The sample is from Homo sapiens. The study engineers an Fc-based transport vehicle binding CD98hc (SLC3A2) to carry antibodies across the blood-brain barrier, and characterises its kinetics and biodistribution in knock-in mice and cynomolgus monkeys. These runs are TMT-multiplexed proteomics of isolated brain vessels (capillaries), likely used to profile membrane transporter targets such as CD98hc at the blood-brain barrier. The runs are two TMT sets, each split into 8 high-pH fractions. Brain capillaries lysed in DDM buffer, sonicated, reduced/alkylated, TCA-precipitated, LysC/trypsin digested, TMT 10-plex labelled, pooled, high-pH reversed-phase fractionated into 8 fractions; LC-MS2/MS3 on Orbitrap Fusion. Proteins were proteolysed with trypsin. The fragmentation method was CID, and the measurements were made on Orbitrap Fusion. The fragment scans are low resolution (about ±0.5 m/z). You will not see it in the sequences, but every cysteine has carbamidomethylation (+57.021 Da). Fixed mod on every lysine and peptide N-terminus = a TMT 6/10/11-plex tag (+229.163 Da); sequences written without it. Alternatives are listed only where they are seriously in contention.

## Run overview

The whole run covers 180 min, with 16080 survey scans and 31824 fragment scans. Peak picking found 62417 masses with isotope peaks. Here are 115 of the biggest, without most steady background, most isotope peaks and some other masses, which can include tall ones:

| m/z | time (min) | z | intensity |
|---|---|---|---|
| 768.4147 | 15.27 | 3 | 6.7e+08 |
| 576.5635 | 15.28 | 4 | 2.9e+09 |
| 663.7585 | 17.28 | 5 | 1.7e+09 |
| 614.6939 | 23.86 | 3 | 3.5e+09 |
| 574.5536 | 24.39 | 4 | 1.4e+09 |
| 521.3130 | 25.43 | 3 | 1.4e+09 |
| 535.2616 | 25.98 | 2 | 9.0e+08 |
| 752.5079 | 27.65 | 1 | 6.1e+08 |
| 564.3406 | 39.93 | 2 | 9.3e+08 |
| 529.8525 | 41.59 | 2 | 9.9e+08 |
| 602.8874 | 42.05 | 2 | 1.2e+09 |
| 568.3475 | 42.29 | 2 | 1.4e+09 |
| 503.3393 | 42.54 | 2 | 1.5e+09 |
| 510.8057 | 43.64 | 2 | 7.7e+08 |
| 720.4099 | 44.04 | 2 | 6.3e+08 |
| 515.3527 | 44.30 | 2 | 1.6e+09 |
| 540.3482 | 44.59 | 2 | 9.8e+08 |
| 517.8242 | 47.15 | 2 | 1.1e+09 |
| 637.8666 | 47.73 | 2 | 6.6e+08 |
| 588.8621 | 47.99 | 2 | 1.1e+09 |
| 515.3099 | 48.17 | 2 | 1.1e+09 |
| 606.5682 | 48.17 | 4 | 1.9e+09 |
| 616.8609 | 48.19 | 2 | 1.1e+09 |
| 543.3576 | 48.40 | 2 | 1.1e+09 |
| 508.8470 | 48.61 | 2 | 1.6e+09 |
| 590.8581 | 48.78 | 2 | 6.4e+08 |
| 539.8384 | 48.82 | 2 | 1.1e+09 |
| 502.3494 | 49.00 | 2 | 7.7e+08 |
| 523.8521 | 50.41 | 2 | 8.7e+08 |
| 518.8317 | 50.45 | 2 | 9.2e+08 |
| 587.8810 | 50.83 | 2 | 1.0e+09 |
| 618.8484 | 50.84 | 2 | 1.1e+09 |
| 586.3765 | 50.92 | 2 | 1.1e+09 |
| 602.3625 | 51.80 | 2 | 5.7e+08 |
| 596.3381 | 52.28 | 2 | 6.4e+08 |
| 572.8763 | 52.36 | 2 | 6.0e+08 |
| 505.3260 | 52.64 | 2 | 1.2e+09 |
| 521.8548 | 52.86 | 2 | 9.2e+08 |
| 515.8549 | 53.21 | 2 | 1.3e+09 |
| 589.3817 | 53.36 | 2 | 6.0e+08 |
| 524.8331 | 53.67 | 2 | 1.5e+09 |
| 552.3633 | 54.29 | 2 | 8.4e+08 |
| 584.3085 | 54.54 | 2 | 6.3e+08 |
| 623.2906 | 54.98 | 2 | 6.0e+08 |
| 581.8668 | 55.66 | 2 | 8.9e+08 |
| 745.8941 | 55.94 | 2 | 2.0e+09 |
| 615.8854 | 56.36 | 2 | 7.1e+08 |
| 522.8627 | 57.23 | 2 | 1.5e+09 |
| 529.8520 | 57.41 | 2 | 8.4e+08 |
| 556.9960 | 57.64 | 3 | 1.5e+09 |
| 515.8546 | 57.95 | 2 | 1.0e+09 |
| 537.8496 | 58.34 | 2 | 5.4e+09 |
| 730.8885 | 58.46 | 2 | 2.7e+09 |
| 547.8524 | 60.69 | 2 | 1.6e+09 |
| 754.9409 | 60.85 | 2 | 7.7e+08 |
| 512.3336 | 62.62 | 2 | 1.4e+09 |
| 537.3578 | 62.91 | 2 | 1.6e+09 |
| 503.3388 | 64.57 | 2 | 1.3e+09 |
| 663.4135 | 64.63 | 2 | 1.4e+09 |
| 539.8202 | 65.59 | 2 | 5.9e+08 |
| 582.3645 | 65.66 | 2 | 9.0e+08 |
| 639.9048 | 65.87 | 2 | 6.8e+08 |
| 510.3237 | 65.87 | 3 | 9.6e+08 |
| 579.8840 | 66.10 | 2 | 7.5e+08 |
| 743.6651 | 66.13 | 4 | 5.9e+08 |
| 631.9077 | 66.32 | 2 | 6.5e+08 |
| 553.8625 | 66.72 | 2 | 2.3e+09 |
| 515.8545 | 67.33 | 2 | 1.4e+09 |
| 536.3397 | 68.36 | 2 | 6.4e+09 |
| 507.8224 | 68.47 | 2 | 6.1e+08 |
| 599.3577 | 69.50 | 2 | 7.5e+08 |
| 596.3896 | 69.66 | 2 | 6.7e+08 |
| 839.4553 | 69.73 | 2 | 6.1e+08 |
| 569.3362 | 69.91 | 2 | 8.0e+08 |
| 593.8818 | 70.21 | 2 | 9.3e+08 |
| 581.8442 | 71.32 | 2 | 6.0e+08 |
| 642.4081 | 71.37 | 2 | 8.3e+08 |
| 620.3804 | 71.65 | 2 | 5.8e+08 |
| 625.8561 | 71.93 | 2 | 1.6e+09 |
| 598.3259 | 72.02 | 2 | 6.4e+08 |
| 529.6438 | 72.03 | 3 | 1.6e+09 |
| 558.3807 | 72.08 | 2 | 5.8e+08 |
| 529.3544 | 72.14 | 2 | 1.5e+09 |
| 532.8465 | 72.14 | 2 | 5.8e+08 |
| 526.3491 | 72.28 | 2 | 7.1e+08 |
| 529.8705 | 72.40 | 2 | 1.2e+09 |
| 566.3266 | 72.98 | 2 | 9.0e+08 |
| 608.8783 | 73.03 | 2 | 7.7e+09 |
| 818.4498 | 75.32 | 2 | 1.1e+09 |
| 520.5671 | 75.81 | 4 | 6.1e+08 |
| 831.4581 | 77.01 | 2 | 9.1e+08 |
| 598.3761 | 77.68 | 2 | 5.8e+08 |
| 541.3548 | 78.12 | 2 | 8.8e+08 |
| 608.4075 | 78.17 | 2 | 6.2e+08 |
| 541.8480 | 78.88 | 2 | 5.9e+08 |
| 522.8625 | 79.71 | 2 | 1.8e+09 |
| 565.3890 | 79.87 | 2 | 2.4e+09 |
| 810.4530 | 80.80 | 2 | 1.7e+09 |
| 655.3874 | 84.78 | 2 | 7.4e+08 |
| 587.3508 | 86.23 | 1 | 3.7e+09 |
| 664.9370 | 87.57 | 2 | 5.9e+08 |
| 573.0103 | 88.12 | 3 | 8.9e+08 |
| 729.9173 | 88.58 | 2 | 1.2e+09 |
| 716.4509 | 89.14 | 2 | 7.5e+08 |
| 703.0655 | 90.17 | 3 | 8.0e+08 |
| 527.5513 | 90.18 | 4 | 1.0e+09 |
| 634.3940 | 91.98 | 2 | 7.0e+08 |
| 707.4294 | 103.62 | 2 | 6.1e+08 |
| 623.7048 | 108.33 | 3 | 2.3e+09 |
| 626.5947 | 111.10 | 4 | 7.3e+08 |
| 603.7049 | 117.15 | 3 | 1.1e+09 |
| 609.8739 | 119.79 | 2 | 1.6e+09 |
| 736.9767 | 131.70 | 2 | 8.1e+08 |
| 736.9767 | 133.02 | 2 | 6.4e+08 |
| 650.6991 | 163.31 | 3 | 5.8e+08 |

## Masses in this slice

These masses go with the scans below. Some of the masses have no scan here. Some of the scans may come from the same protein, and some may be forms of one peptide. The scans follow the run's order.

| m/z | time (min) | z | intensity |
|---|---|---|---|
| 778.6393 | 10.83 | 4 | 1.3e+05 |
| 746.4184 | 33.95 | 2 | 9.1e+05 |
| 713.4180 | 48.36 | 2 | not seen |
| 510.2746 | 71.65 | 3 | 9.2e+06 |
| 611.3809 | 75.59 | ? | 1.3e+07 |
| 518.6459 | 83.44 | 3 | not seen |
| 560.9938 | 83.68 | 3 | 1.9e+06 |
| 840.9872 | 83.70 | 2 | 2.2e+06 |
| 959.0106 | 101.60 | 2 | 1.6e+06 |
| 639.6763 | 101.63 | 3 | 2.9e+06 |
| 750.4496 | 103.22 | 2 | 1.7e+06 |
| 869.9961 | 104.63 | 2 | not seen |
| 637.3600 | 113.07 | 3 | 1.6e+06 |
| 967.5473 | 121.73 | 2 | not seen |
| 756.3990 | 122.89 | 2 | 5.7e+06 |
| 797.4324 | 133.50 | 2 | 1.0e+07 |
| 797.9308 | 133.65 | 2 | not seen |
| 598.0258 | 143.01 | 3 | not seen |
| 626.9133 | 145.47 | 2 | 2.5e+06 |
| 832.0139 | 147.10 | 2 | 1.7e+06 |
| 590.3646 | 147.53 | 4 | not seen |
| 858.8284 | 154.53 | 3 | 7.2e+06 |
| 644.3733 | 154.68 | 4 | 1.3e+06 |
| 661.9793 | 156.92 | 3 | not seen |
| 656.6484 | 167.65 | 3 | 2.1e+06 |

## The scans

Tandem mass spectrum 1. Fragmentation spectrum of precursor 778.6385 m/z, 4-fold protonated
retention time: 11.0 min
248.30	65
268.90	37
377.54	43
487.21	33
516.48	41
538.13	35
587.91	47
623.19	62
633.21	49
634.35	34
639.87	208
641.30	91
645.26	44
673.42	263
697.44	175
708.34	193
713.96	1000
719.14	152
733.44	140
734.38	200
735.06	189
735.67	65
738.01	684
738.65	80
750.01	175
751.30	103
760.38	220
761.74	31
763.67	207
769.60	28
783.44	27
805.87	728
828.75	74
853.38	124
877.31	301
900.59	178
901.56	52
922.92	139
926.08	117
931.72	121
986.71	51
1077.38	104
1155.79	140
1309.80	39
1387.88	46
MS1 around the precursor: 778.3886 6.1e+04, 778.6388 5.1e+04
Annotated peaks: -
Suggested sequence: unidentified

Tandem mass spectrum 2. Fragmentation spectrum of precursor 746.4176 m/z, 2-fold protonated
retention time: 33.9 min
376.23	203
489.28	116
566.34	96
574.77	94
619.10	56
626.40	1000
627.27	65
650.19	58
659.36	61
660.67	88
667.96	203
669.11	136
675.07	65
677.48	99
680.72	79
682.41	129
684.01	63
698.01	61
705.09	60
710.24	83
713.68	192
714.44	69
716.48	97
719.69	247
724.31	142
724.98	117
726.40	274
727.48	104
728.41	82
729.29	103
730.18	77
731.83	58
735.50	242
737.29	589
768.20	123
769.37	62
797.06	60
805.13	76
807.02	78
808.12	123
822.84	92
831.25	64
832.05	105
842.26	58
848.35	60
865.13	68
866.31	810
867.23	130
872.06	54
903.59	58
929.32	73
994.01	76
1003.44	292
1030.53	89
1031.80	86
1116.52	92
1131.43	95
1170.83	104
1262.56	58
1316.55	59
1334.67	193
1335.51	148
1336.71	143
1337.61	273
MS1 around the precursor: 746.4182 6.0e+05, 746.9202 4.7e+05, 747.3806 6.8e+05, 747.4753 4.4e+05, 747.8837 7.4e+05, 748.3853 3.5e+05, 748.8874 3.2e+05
Annotated peaks:
376.23  y1
489.28  y2
566.34  y8++
626.40  y3
627.27  y3 M+1
650.19  b4
737.29  precursor-H2O++
848.35  b6-H2O
866.31  b6
867.23  b6 M+1
1003.44  b7
1030.53  y7
1116.52  b8
1131.43  y8
Suggested sequence: MTTSTDHLK (99%)

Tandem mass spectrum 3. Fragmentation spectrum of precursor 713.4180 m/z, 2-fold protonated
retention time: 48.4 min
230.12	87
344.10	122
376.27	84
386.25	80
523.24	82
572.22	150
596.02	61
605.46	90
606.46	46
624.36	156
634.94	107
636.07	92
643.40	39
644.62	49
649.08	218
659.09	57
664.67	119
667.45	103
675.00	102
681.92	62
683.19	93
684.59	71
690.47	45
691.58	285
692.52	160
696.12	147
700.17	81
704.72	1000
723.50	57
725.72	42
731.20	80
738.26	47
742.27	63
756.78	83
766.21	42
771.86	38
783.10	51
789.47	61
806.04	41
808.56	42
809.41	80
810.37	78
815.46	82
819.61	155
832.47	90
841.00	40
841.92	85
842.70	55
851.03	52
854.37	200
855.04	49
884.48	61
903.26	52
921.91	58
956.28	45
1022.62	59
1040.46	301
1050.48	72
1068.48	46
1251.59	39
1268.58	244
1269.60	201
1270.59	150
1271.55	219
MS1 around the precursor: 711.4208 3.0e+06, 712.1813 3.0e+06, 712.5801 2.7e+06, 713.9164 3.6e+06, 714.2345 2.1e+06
Annotated peaks:
376.27  y1
386.25  b1
523.24  y2
572.22  b3
624.36  y3
704.72  precursor-H2O++
723.50  y4
854.37  y5
903.26  b6
1040.46  y7
1050.48  b7
Suggested sequence: RGEMVTFK (99%)

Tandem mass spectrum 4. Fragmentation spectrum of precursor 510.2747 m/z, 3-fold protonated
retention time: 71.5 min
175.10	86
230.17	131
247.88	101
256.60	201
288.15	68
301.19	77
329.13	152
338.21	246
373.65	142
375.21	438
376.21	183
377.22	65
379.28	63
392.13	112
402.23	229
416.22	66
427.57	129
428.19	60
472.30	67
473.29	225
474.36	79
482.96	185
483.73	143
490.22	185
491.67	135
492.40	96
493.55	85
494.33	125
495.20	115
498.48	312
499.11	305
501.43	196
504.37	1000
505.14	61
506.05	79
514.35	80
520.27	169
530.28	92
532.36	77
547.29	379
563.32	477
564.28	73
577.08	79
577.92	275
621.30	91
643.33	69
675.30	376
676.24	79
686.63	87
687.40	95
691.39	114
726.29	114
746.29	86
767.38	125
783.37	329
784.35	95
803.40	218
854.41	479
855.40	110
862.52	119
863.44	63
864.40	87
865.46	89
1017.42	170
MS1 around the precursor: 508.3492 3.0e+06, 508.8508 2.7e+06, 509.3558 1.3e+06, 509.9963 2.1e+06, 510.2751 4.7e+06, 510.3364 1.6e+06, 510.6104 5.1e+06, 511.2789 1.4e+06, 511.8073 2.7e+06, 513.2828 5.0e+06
Annotated peaks:
175.10  y1
256.60  y4++
288.15  y2
301.19  a1
329.13  b1 or y5-H2O++
338.21  y5++
373.65  y6++
375.21  y3
392.13  b5++
402.23  y7++
416.22  b2
427.57  b6++
504.37  precursor-H2O+++
563.32  b3
564.28  b3 M+1
577.92  b8++
621.30  b9++
675.30  y5
676.24  y5 M+1
726.29  b4
746.29  y6
783.37  b5
784.35  b5 M+1
803.40  y7
854.41  b6
855.40  b6 M+1
1017.42  b7
Suggested sequence: VSFYGAYHSLR (99%)

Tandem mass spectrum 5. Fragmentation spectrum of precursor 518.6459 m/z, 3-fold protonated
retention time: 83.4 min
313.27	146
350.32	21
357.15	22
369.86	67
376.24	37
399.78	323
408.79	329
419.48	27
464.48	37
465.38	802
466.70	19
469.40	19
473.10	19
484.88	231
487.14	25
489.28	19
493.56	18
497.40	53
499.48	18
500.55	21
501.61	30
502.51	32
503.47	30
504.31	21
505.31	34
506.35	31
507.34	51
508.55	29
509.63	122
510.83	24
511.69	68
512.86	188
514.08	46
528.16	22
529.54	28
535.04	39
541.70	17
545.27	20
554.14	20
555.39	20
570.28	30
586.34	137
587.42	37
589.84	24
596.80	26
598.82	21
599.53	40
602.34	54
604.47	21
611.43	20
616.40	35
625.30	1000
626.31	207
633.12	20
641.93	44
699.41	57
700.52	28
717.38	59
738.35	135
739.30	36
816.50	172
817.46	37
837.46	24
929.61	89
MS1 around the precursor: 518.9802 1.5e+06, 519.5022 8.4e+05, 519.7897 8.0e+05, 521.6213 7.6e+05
Annotated peaks:
313.27  y5++
369.86  y6++
399.78  b6-H2O++
408.79  b6++
465.38  b7++
512.86  precursor-H2O+++
528.16  y4
616.40  b4
625.30  y5
626.31  y5 M+1
699.41  b5-H2O
700.52  b5-H2O M+1
717.38  b5
738.35  y6
739.30  y6 M+1
816.50  b6
817.46  b6 M+1
837.46  y7
929.61  b7
Suggested sequence: TATITVLPQQPR (99%)

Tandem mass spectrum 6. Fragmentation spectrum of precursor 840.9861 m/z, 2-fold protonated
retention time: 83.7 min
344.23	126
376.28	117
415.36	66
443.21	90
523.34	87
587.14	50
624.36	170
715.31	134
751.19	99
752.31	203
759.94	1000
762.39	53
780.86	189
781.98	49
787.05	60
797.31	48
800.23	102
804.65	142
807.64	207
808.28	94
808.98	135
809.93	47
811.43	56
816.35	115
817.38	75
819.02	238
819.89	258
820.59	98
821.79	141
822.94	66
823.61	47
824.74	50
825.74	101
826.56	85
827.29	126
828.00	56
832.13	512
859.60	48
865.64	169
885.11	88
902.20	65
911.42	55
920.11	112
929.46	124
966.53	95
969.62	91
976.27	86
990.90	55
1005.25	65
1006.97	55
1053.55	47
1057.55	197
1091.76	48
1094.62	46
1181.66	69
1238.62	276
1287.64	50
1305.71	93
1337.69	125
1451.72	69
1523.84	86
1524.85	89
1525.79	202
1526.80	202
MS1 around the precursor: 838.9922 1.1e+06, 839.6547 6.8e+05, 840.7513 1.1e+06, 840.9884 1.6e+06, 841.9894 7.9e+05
Annotated peaks:
344.23  b1
376.28  y1
415.36  a2
443.21  b2
523.34  y2
587.14  b4
624.36  y3
715.31  b5
752.31  y4
816.35  b6
817.38  b6 M+1
832.13  precursor-H2O++
911.42  b7-H2O
929.46  b7
966.53  y6
1057.55  b8
1094.62  y7
1181.66  y8
1238.62  y9
1287.64  b10-H2O
1305.71  b10
1337.69  y10
Suggested sequence: NVGSQTLQTFK (99%)

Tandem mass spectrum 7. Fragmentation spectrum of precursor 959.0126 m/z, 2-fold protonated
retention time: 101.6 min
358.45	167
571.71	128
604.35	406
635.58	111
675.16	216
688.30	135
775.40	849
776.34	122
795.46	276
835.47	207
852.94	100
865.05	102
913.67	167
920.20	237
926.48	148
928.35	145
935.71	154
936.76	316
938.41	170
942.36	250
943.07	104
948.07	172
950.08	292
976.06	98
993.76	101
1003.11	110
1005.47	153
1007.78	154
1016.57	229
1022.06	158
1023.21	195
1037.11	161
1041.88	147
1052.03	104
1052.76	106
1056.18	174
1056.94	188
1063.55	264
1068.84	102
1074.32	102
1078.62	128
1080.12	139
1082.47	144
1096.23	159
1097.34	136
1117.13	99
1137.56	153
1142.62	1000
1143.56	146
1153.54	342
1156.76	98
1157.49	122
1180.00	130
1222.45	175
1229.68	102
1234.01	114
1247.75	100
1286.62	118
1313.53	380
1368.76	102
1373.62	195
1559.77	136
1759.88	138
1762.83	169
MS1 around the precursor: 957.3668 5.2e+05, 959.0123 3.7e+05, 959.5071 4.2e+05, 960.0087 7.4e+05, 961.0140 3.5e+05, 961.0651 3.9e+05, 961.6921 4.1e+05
Annotated peaks:
571.71  y8++
604.35  y3
675.16  y4
688.30  b4
775.40  b5
776.34  b5 M+1
835.47  y5
950.08  precursor-H2O++
1082.47  b8
1142.62  y8
1143.56  y8 M+1
1229.68  y9
1286.62  y10
1313.53  b10
1373.62  y11
1559.77  y12
Suggested sequence: QWSGSPPICAPMK (99%)

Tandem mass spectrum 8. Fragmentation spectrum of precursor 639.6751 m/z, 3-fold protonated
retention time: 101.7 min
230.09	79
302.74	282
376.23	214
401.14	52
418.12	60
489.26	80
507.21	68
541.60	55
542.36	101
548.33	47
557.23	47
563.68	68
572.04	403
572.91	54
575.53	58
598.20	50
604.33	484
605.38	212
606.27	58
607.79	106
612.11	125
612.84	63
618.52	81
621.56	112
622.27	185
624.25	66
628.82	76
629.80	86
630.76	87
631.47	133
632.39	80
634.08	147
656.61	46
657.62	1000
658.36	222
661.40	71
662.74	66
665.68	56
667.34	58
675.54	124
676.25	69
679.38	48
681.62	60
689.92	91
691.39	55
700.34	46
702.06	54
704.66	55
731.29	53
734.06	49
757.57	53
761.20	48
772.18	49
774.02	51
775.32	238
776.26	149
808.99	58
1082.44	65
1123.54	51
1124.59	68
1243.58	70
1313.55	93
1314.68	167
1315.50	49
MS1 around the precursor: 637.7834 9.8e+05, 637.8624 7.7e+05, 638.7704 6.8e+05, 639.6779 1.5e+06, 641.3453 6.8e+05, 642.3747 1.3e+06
Same neutral mass as scan 7, in a different charge state and at about the same time. Recurring here: that scan's b5, b8, b10, y3, y4 and y8++.
Annotated peaks:
302.74  y3++
376.23  y1
489.26  y2-H2O
507.21  y2
572.04  y8++
604.33  y3
605.38  y3 M+1
612.84  b9-H2O++
622.27  b9++
631.47  b3
634.08  precursor-H2O+++
657.62  b10++
658.36  y4-NH3
675.54  y4
775.32  b5
776.26  b5 M+1
1082.44  b8
1313.55  b10
Suggested sequence: QWSGSPPICAPMK (99%)

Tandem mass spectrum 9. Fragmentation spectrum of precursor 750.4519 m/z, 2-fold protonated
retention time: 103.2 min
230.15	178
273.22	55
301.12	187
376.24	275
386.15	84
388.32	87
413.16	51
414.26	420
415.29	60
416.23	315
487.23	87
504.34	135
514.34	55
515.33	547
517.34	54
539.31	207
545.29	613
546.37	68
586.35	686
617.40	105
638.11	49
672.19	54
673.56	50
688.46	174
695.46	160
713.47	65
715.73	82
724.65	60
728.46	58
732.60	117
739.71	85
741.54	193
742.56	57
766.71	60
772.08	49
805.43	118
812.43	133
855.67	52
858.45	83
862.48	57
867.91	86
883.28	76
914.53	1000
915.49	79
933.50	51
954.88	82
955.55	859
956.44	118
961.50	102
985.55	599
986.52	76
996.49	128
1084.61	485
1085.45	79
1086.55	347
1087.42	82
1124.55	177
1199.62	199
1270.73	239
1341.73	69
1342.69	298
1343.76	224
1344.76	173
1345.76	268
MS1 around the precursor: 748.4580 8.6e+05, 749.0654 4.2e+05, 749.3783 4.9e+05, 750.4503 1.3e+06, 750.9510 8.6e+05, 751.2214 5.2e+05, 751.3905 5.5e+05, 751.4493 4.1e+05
Annotated peaks:
376.24  y1
388.32  a1
416.23  b1
487.23  a2 or y2-NH3
504.34  y2
515.33  b2
586.35  b3
617.40  y3
688.46  y4
741.54  precursor-H2O++
812.43  b5
914.53  y6
915.49  y6 M+1
985.55  y7
986.52  y7 M+1
996.49  b7
1084.61  y8
1085.45  y8 M+1
1124.55  b8
Suggested sequence: WVAPEALQK (99%)

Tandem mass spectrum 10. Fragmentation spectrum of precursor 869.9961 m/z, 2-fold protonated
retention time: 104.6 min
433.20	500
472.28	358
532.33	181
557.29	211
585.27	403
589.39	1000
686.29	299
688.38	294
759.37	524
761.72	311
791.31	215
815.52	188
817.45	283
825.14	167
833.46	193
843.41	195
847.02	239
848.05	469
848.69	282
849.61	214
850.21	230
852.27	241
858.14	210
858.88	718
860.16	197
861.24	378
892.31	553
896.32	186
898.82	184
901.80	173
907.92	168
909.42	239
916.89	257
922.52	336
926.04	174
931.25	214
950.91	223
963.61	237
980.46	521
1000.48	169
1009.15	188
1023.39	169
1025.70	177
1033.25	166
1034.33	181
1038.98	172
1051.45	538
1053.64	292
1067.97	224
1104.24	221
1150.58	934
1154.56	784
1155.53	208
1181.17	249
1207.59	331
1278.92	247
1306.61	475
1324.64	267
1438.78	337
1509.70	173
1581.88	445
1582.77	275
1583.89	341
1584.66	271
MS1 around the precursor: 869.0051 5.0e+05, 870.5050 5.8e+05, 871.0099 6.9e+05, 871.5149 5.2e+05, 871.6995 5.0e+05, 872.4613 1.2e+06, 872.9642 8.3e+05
Annotated peaks:
433.20  y2
472.28  b3
532.33  y3
557.29  a4
585.27  b4
589.39  y4
686.29  b5
688.38  y5
759.37  y6
817.45  b6
861.24  precursor-H2O++
922.52  y7
980.46  b7
1051.45  b8
1053.64  y8
1150.58  b9
1154.56  y9
1155.53  y9 M+1
1207.59  b10
1306.61  b11
1324.64  y11
1438.78  y12
Suggested sequence: ANGITMYAVGVGK (99%)

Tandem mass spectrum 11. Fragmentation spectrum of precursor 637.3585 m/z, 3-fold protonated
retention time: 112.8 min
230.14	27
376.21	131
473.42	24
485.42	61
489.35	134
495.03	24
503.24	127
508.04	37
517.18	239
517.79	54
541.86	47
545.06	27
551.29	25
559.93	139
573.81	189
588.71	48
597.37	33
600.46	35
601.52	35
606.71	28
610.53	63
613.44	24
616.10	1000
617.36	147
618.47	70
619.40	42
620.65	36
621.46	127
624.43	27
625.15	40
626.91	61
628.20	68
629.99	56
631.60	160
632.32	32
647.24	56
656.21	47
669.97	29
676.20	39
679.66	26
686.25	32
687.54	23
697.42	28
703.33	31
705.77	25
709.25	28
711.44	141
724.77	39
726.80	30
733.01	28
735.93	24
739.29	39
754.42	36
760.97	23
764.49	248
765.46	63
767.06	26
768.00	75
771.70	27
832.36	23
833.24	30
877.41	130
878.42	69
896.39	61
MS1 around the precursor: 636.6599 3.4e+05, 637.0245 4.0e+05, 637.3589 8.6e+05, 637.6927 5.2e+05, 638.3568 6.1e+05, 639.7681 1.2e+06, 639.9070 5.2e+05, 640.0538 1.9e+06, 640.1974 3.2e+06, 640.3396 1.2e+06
Annotated peaks:
376.21  y1
489.35  y2
517.18  b6++
573.81  b7++
617.36  y3
618.47  y3 M+1
631.60  precursor-H2O+++
647.24  b8++
711.44  b9++
764.49  y4
765.46  y4 M+1
877.41  y5
896.39  b5
Suggested sequence: LENM(+15.99)YHLFQLK (99%)

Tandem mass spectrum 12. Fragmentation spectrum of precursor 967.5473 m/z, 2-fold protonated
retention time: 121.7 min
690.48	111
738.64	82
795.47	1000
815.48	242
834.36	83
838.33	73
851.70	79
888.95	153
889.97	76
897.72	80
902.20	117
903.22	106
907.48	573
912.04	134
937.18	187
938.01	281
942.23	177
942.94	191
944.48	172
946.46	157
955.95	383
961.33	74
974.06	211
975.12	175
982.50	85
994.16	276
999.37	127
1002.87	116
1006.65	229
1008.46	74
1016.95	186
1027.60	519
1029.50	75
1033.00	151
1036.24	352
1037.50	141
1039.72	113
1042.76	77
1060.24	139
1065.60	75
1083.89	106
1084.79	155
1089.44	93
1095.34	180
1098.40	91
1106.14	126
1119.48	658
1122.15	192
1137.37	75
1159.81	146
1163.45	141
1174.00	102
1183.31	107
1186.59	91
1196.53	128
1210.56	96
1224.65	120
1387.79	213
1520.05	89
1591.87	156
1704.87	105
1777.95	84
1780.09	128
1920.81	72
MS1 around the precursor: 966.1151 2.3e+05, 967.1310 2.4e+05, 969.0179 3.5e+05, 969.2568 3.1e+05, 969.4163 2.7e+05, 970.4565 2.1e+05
Annotated peaks:
795.47  y12++ or b10++
815.48  b3
907.48  y8
1027.60  b5
1119.48  y10
Suggested sequence: DIKPDNFLMGIGR (90%)

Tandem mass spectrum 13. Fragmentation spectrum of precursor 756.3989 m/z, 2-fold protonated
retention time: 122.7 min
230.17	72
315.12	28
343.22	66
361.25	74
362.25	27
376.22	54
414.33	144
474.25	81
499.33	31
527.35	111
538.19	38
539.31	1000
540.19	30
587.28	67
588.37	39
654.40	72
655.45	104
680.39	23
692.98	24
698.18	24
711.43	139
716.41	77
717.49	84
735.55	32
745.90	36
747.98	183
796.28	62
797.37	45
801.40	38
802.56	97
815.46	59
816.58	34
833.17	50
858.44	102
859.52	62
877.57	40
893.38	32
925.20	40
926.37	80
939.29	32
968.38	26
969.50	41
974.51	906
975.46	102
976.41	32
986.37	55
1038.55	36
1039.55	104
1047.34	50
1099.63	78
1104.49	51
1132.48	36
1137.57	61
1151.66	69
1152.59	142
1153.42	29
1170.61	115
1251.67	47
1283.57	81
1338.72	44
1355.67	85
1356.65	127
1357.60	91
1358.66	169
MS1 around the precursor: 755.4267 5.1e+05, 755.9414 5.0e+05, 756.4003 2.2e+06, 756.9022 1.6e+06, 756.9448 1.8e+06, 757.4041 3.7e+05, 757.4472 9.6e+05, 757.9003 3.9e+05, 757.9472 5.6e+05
Annotated peaks:
361.25  b1
474.25  b2
587.28  b3
680.39  y5-NH3
716.41  b4
796.28  y6
815.46  b5
816.58  b5 M+1
1038.55  y8
1151.66  y9
Suggested sequence: MLLEVCQFSR (90%)

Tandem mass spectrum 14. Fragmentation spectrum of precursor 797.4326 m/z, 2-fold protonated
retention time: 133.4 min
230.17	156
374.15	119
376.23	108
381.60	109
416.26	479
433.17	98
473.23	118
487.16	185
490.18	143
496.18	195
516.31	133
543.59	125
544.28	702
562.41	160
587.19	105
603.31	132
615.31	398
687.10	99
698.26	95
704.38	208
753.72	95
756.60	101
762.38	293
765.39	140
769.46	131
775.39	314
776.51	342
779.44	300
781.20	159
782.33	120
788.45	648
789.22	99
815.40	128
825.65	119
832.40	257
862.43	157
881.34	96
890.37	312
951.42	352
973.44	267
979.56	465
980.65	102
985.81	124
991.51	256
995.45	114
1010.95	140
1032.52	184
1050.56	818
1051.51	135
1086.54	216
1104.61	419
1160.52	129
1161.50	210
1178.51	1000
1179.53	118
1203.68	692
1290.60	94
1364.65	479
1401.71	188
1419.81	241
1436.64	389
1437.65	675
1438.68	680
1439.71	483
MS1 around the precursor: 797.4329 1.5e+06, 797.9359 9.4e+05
Annotated peaks:
374.15  y3-NH3
416.26  b1
473.23  y4-NH3
490.18  y4
516.31  a2
544.28  b2
587.19  a3
603.31  y5
615.31  b3
704.38  y6
762.38  b4
788.45  precursor-H2O++
815.40  y7-NH3
832.40  y7
862.43  a5
890.37  b5
973.44  b6-H2O
979.56  y8
980.65  y8 M+1
991.51  b6
1032.52  y9-H2O
1050.56  y9
1051.51  y9 M+1
1086.54  b7-H2O
1104.61  b7
1178.51  y10
1179.53  y10 M+1
1203.68  b8
1290.60  b9
1401.71  b10-H2O
1419.81  b10
Suggested sequence: WQAFQTLVSER (99%)

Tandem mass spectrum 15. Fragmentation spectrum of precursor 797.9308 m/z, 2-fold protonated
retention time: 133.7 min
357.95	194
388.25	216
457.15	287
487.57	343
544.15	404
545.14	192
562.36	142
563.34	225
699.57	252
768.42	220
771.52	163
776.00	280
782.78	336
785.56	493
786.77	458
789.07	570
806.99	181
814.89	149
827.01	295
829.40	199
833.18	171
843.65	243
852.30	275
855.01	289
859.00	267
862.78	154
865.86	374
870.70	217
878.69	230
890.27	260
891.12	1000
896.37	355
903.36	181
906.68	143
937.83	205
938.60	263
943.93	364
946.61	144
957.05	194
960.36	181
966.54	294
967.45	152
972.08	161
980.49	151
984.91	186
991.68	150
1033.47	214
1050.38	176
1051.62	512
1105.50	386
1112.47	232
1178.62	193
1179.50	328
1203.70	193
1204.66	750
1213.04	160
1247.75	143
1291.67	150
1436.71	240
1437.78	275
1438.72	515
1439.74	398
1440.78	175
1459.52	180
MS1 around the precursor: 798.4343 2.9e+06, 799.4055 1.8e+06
Annotated peaks:
388.25  a1
544.15  b2
545.14  b2 M+1
789.07  precursor-H2O++
833.18  y7
980.49  y8
1033.47  y9-H2O
1051.62  y9
1105.50  b7
1179.50  y10
1204.66  b8
1291.67  b9
Suggested sequence: WQAFQ(+0.98)TLVSER (75%)

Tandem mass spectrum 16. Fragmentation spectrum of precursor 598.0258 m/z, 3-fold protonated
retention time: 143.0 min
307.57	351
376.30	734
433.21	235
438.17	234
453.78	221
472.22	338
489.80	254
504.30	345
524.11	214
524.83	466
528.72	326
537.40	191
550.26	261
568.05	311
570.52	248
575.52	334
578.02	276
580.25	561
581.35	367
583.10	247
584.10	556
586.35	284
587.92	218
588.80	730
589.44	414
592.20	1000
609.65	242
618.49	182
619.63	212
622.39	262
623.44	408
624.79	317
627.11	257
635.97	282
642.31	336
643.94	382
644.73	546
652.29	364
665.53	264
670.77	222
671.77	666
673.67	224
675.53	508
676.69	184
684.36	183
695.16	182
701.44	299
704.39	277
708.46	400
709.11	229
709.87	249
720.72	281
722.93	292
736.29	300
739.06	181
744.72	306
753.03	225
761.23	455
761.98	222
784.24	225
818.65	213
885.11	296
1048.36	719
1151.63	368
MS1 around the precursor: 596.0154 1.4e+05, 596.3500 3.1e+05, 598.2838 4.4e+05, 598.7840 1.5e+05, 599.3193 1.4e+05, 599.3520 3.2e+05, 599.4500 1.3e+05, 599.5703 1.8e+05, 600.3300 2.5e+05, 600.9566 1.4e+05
Annotated peaks:
472.22  b6++
489.80  y8++
504.30  y4-H2O
528.72  b7++
586.35  a3
592.20  precursor-H2O+++
623.44  y5
627.11  b9-H2O++
635.97  b9++
704.39  b10++ or y12++
736.29  y6
761.23  b11++
Suggested sequence: RLDLSELLTHIPR (65%)

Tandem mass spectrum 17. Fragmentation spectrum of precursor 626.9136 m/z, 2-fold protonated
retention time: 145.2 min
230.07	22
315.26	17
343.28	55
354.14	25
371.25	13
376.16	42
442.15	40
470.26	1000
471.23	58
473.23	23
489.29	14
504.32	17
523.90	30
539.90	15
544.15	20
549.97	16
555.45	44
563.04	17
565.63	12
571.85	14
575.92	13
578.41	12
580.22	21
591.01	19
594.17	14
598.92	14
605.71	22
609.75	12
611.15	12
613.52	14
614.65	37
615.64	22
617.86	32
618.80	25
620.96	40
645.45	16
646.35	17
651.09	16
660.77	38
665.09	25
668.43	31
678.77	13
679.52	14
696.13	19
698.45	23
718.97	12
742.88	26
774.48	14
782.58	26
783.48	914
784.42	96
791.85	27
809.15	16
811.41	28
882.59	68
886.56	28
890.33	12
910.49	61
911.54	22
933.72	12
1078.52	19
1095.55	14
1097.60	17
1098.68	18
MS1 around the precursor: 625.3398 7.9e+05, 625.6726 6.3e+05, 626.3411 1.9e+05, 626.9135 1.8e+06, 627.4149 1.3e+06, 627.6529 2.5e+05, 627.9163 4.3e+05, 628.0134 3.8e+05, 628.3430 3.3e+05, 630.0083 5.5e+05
Annotated peaks:
343.28  b1
354.14  y3-NH3
442.15  b2
470.26  y4
471.23  y4 M+1
555.45  b3
617.86  precursor-H2O++
668.43  b4
698.45  y6
783.48  b5
784.42  b5 M+1
811.41  y7
882.59  b6
910.49  y8
911.54  y8 M+1
Suggested sequence: IVLLDVPVR (99%)

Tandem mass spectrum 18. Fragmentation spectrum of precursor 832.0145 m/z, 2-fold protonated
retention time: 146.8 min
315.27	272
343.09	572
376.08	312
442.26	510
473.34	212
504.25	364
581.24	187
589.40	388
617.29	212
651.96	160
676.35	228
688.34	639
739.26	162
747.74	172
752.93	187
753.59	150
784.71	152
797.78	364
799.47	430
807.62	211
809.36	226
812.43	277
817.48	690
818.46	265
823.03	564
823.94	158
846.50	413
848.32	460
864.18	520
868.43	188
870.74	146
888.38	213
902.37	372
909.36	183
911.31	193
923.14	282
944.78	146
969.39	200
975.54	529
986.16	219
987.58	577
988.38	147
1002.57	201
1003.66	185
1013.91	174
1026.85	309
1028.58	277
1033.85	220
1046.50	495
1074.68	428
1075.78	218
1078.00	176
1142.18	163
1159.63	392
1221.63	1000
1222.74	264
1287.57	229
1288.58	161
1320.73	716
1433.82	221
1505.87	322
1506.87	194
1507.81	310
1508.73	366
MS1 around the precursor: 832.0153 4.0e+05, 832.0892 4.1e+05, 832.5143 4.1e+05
Annotated peaks:
315.27  a1
343.09  b1
376.08  y1
442.26  b2
504.25  y2
589.40  b3
617.29  y3
651.96  y10-H2O++
676.35  b4
688.34  y4
817.48  y5
818.46  y5 M+1
823.03  precursor-H2O++
846.50  b6
975.54  b7
987.58  y7
1028.58  b8-H2O
1046.50  b8
1074.68  y8
1075.78  y8 M+1
1159.63  b9
1221.63  y9
1222.74  y9 M+1
1287.57  b10
1288.58  b10 M+1
1320.73  y10
Suggested sequence: LVFSGIEAIQK (99%)

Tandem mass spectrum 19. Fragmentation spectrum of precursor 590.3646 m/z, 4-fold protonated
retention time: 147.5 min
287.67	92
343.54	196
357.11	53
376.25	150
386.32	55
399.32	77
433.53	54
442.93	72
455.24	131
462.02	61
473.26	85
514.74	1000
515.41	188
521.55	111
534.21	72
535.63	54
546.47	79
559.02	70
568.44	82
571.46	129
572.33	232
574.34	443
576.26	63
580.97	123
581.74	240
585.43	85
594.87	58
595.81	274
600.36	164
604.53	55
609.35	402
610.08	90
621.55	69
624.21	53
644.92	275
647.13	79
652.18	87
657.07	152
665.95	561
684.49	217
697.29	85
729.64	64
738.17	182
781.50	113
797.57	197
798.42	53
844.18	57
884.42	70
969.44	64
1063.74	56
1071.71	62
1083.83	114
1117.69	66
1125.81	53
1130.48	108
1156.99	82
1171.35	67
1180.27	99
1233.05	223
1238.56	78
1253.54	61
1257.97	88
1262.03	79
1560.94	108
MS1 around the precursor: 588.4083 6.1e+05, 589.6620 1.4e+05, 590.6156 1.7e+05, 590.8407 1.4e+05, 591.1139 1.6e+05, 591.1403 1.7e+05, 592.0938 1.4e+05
Annotated peaks:
287.67  y3++
376.25  y1
514.74  y5++
521.55  y10+++
571.46  y6++
574.34  y3
585.43  b3
600.36  b9-H2O++
609.35  b9++
644.92  y7++
657.07  b10-H2O++
665.95  b10++
684.49  b4
738.17  y9++
781.50  y10++
797.57  b5
798.42  b5 M+1
Suggested sequence: LLEVLSGEM(+15.99)LPKPTK (99%)

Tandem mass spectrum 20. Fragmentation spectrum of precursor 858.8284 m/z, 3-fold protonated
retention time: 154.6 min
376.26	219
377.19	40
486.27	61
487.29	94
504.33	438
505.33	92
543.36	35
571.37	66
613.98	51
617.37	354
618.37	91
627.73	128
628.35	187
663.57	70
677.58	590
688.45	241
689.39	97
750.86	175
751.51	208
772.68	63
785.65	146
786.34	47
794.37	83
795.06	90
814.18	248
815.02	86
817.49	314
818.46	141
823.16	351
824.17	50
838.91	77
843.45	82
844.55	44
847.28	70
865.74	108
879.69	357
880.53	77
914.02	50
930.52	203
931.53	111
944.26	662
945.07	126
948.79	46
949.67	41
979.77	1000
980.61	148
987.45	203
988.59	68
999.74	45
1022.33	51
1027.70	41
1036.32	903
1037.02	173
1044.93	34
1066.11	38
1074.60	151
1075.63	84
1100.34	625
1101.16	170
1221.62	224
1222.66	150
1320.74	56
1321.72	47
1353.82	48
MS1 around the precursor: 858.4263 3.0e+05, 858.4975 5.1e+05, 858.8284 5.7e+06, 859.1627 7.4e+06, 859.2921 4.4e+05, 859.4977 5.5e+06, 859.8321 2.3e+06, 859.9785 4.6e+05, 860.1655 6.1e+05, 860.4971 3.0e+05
Against scan 18, the neutral mass is about 911.45 Da heavier. Shared peaks include scan 18's y2, y3, y4, y5, y7, y8, y9 and y10. Moved by the same mass: scan 18's b2 to 1353.82 (b10 here).
Annotated peaks:
376.26  y1
377.19  y1 M+1
486.27  y2-H2O
487.29  y2-NH3
504.33  y2
505.33  y2 M+1
543.36  b3
571.37  b8++
617.37  y3
618.37  y3 M+1
628.35  b9++
677.58  b10++
688.45  y4
689.39  y4 M+1
750.86  b11++
785.65  b12-H2O++
794.37  b12++
814.18  y13-H2O++ or b13-H2O++
817.49  y5
818.46  y5 M+1
823.16  y13++ or b13++
843.45  b5
844.55  b5 M+1
879.69  b14++
930.52  y6 or b6
944.26  b15++
979.77  b16++
987.45  y7
988.59  y7 M+1
1036.32  b17++
1066.11  y17++
1074.60  y8
1075.63  y8 M+1
1100.34  b18++
1221.62  y9
1222.66  y9 M+1
1320.74  y10
1321.72  y10 M+1
1353.82  b10
Suggested sequence: TIVHYSPNLVFSGIEAIQK (99%)

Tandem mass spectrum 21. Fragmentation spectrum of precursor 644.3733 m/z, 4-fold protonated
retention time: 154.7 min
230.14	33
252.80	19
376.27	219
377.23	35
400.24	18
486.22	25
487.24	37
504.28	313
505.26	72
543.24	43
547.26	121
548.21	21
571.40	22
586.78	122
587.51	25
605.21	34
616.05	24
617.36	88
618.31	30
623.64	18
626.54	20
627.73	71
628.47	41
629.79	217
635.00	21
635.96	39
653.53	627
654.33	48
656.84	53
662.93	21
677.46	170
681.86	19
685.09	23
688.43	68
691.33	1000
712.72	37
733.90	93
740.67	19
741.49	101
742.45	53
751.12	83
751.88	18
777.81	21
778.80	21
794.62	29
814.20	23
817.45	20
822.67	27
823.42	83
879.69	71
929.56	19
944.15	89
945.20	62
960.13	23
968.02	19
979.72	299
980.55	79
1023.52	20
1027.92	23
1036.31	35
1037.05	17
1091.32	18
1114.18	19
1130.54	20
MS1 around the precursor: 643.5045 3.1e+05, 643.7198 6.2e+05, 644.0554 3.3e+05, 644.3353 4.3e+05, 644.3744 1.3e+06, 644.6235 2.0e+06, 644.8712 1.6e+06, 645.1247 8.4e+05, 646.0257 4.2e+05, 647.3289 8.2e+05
Same neutral mass as scan 20, at another charge and at about the same time. Recurring here: that scan's b14++, b15++, b16++, y1, y2, y3, y4 and y5.
Annotated peaks:
376.27  y1
377.23  y1 M+1
487.24  y2-NH3
504.28  y2
505.26  y2 M+1
543.24  b3
571.40  b8++
617.36  y3
618.31  y3 M+1
627.73  b9++
677.46  b10++
688.43  y4
751.12  b11++
794.62  b12++
817.45  y5
823.42  y13++ or b13++
879.69  b14++
944.15  b15++
979.72  b16++
Suggested sequence: TIVHYSPNLVFSGIEAIQK (99%)

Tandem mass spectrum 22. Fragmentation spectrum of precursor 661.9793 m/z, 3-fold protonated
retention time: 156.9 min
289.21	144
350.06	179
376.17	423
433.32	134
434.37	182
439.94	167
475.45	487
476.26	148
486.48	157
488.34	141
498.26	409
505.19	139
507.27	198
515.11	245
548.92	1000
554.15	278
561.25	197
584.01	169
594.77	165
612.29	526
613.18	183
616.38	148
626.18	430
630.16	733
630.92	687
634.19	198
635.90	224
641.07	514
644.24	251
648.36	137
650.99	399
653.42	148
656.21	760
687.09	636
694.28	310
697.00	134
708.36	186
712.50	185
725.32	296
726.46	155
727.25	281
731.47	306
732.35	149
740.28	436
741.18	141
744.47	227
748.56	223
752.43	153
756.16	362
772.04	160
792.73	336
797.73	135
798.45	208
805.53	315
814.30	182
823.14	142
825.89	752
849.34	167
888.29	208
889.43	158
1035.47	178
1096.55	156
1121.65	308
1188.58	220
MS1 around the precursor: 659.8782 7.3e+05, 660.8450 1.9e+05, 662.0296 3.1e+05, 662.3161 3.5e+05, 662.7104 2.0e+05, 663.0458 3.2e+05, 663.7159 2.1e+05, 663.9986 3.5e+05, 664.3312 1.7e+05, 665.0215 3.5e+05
Annotated peaks:
434.37  b2
475.45  b7++
498.26  y3
548.92  b8++
554.15  y8++
612.29  y4
613.18  y4 M+1
630.16  b9++
656.21  precursor-H2O+++
687.09  b10++
708.36  y5-NH3
725.32  y5
726.46  y5 M+1
727.25  y11++
731.47  b5
732.35  b5 M+1
825.89  b12++
849.34  y13++
888.29  y6
1035.47  y7
1096.55  b8
Suggested sequence: GFPAEFAM(+15.99)YLNYCR (99%)

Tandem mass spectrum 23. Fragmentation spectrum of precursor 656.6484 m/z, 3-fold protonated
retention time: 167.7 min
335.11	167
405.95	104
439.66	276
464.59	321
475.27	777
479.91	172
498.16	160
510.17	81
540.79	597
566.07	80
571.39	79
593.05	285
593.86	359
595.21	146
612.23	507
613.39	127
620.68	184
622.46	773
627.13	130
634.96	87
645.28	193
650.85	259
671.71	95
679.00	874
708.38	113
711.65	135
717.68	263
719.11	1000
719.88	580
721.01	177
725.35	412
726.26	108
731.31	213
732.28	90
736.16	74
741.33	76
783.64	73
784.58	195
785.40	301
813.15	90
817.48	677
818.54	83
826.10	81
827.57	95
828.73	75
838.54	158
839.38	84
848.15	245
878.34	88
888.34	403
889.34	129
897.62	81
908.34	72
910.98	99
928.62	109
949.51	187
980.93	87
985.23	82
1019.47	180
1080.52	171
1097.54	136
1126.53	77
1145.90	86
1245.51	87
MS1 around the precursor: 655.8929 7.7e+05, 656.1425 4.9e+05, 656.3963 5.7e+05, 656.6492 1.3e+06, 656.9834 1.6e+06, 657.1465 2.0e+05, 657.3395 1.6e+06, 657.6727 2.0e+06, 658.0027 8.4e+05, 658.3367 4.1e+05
Against scan 22, the neutral mass is about 15.99 Da lighter. Recurring here: that scan's b5, b7++, y3, y4, y5 and y6. Moved by the same mass, divided by the ion's charge: scan 22's b8 to 1080.52, b8++ to 540.79, b9++ to 622.46, b10++ to 679.00, b12++ to 817.48.
Annotated peaks:
335.11  y2
475.27  b7++
498.16  y3
510.17  y7++
540.79  b8++
595.21  y4-NH3
612.23  y4
613.39  y4 M+1
622.46  b9++
650.85  precursor-H2O+++
679.00  b10++
719.11  y11++
725.35  y5
726.26  y5 M+1
731.31  b5
732.28  b5 M+1
736.16  b11++
817.48  b12++
878.34  b6
888.34  y6
889.34  y6 M+1
897.62  b13++
949.51  b7
1019.47  y7
1080.52  b8
Suggested sequence: GFPAEFAMYLNYCR (99%)

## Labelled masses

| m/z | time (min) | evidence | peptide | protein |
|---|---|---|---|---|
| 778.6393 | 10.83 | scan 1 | unassigned | - |
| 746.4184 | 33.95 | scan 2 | MTTSTDHLK | ITGA1 |
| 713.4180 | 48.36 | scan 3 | RGEMVTFK | ITGA1 |
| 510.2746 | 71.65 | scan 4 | VSFYGAYHSLR | ECM2 |
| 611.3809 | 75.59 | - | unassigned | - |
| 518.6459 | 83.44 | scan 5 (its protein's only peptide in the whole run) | TATITVLPQQPR | AXL (rests on one peptide) |
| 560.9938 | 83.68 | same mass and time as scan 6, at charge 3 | NVGSQTLQTFK | ITGA2B |
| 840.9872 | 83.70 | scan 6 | NVGSQTLQTFK | ITGA2B |
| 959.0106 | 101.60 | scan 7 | QWSGSPPICAPMK | SRPX2 |
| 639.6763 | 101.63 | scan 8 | QWSGSPPICAPMK | SRPX2 |
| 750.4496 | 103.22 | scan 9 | WVAPEALQK | ILK |
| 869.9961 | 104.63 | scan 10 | ANGITMYAVGVGK | MATN2 |
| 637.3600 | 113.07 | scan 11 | LENM(+15.99)YHLFQLK | SPTB |
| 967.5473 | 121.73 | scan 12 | DIKPDNFLMGIGR | CSNK1A1 |
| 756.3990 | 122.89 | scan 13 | MLLEVCQFSR | SPTB |
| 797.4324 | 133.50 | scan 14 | WQAFQTLVSER | SPTB |
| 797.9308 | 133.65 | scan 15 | WQAFQ(+0.98)TLVSER (uncertain) | SPTB, if the peptide is right |
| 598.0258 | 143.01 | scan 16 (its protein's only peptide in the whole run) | RLDLSELLTHIPR (uncertain) | HECA, if the peptide is right (rests on one peptide) |
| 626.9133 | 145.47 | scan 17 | IVLLDVPVR | ITGA2B |
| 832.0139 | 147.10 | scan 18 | LVFSGIEAIQK | ITGA1 |
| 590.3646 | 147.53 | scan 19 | LLEVLSGEM(+15.99)LPKPTK | SPTB |
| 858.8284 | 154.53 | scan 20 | TIVHYSPNLVFSGIEAIQK | ITGA1 |
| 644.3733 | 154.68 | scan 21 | TIVHYSPNLVFSGIEAIQK | ITGA1 |
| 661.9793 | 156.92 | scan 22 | GFPAEFAM(+15.99)YLNYCR | CSNK1A1 (or a close relative) |
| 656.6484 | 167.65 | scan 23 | GFPAEFAMYLNYCR | CSNK1A1 (or a close relative) |

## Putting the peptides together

- Scans 2, 3, 18, 20 and 21: 4 peptides of Integrin alpha-1 (ITGA1, P56199). These scans cover residues 857-875, 895-902 and 1047-1055 of its 1179 residues.
- Scans 6 and 17: 2 peptides of Integrin alpha-IIb (ITGA2B, P08514). These scans cover residues 109-119 and 766-774 of its 1039 residues.
- Scans 11, 13, 14 and 19: 4 peptides of Spectrin beta chain, erythrocytic (SPTB, P11277). These scans cover residues 91-105, 936-946, 1686-1696 and 2007-2016 of its 2137 residues. Scan 15 may belong here too.
- Scans 12, 22 and 23: 2 peptides of Casein kinase I isoform alpha (CSNK1A1, P48729). These scans cover residues 136-148 and 251-264 of its 337 residues. 1 of the peptides could also come from a close relative.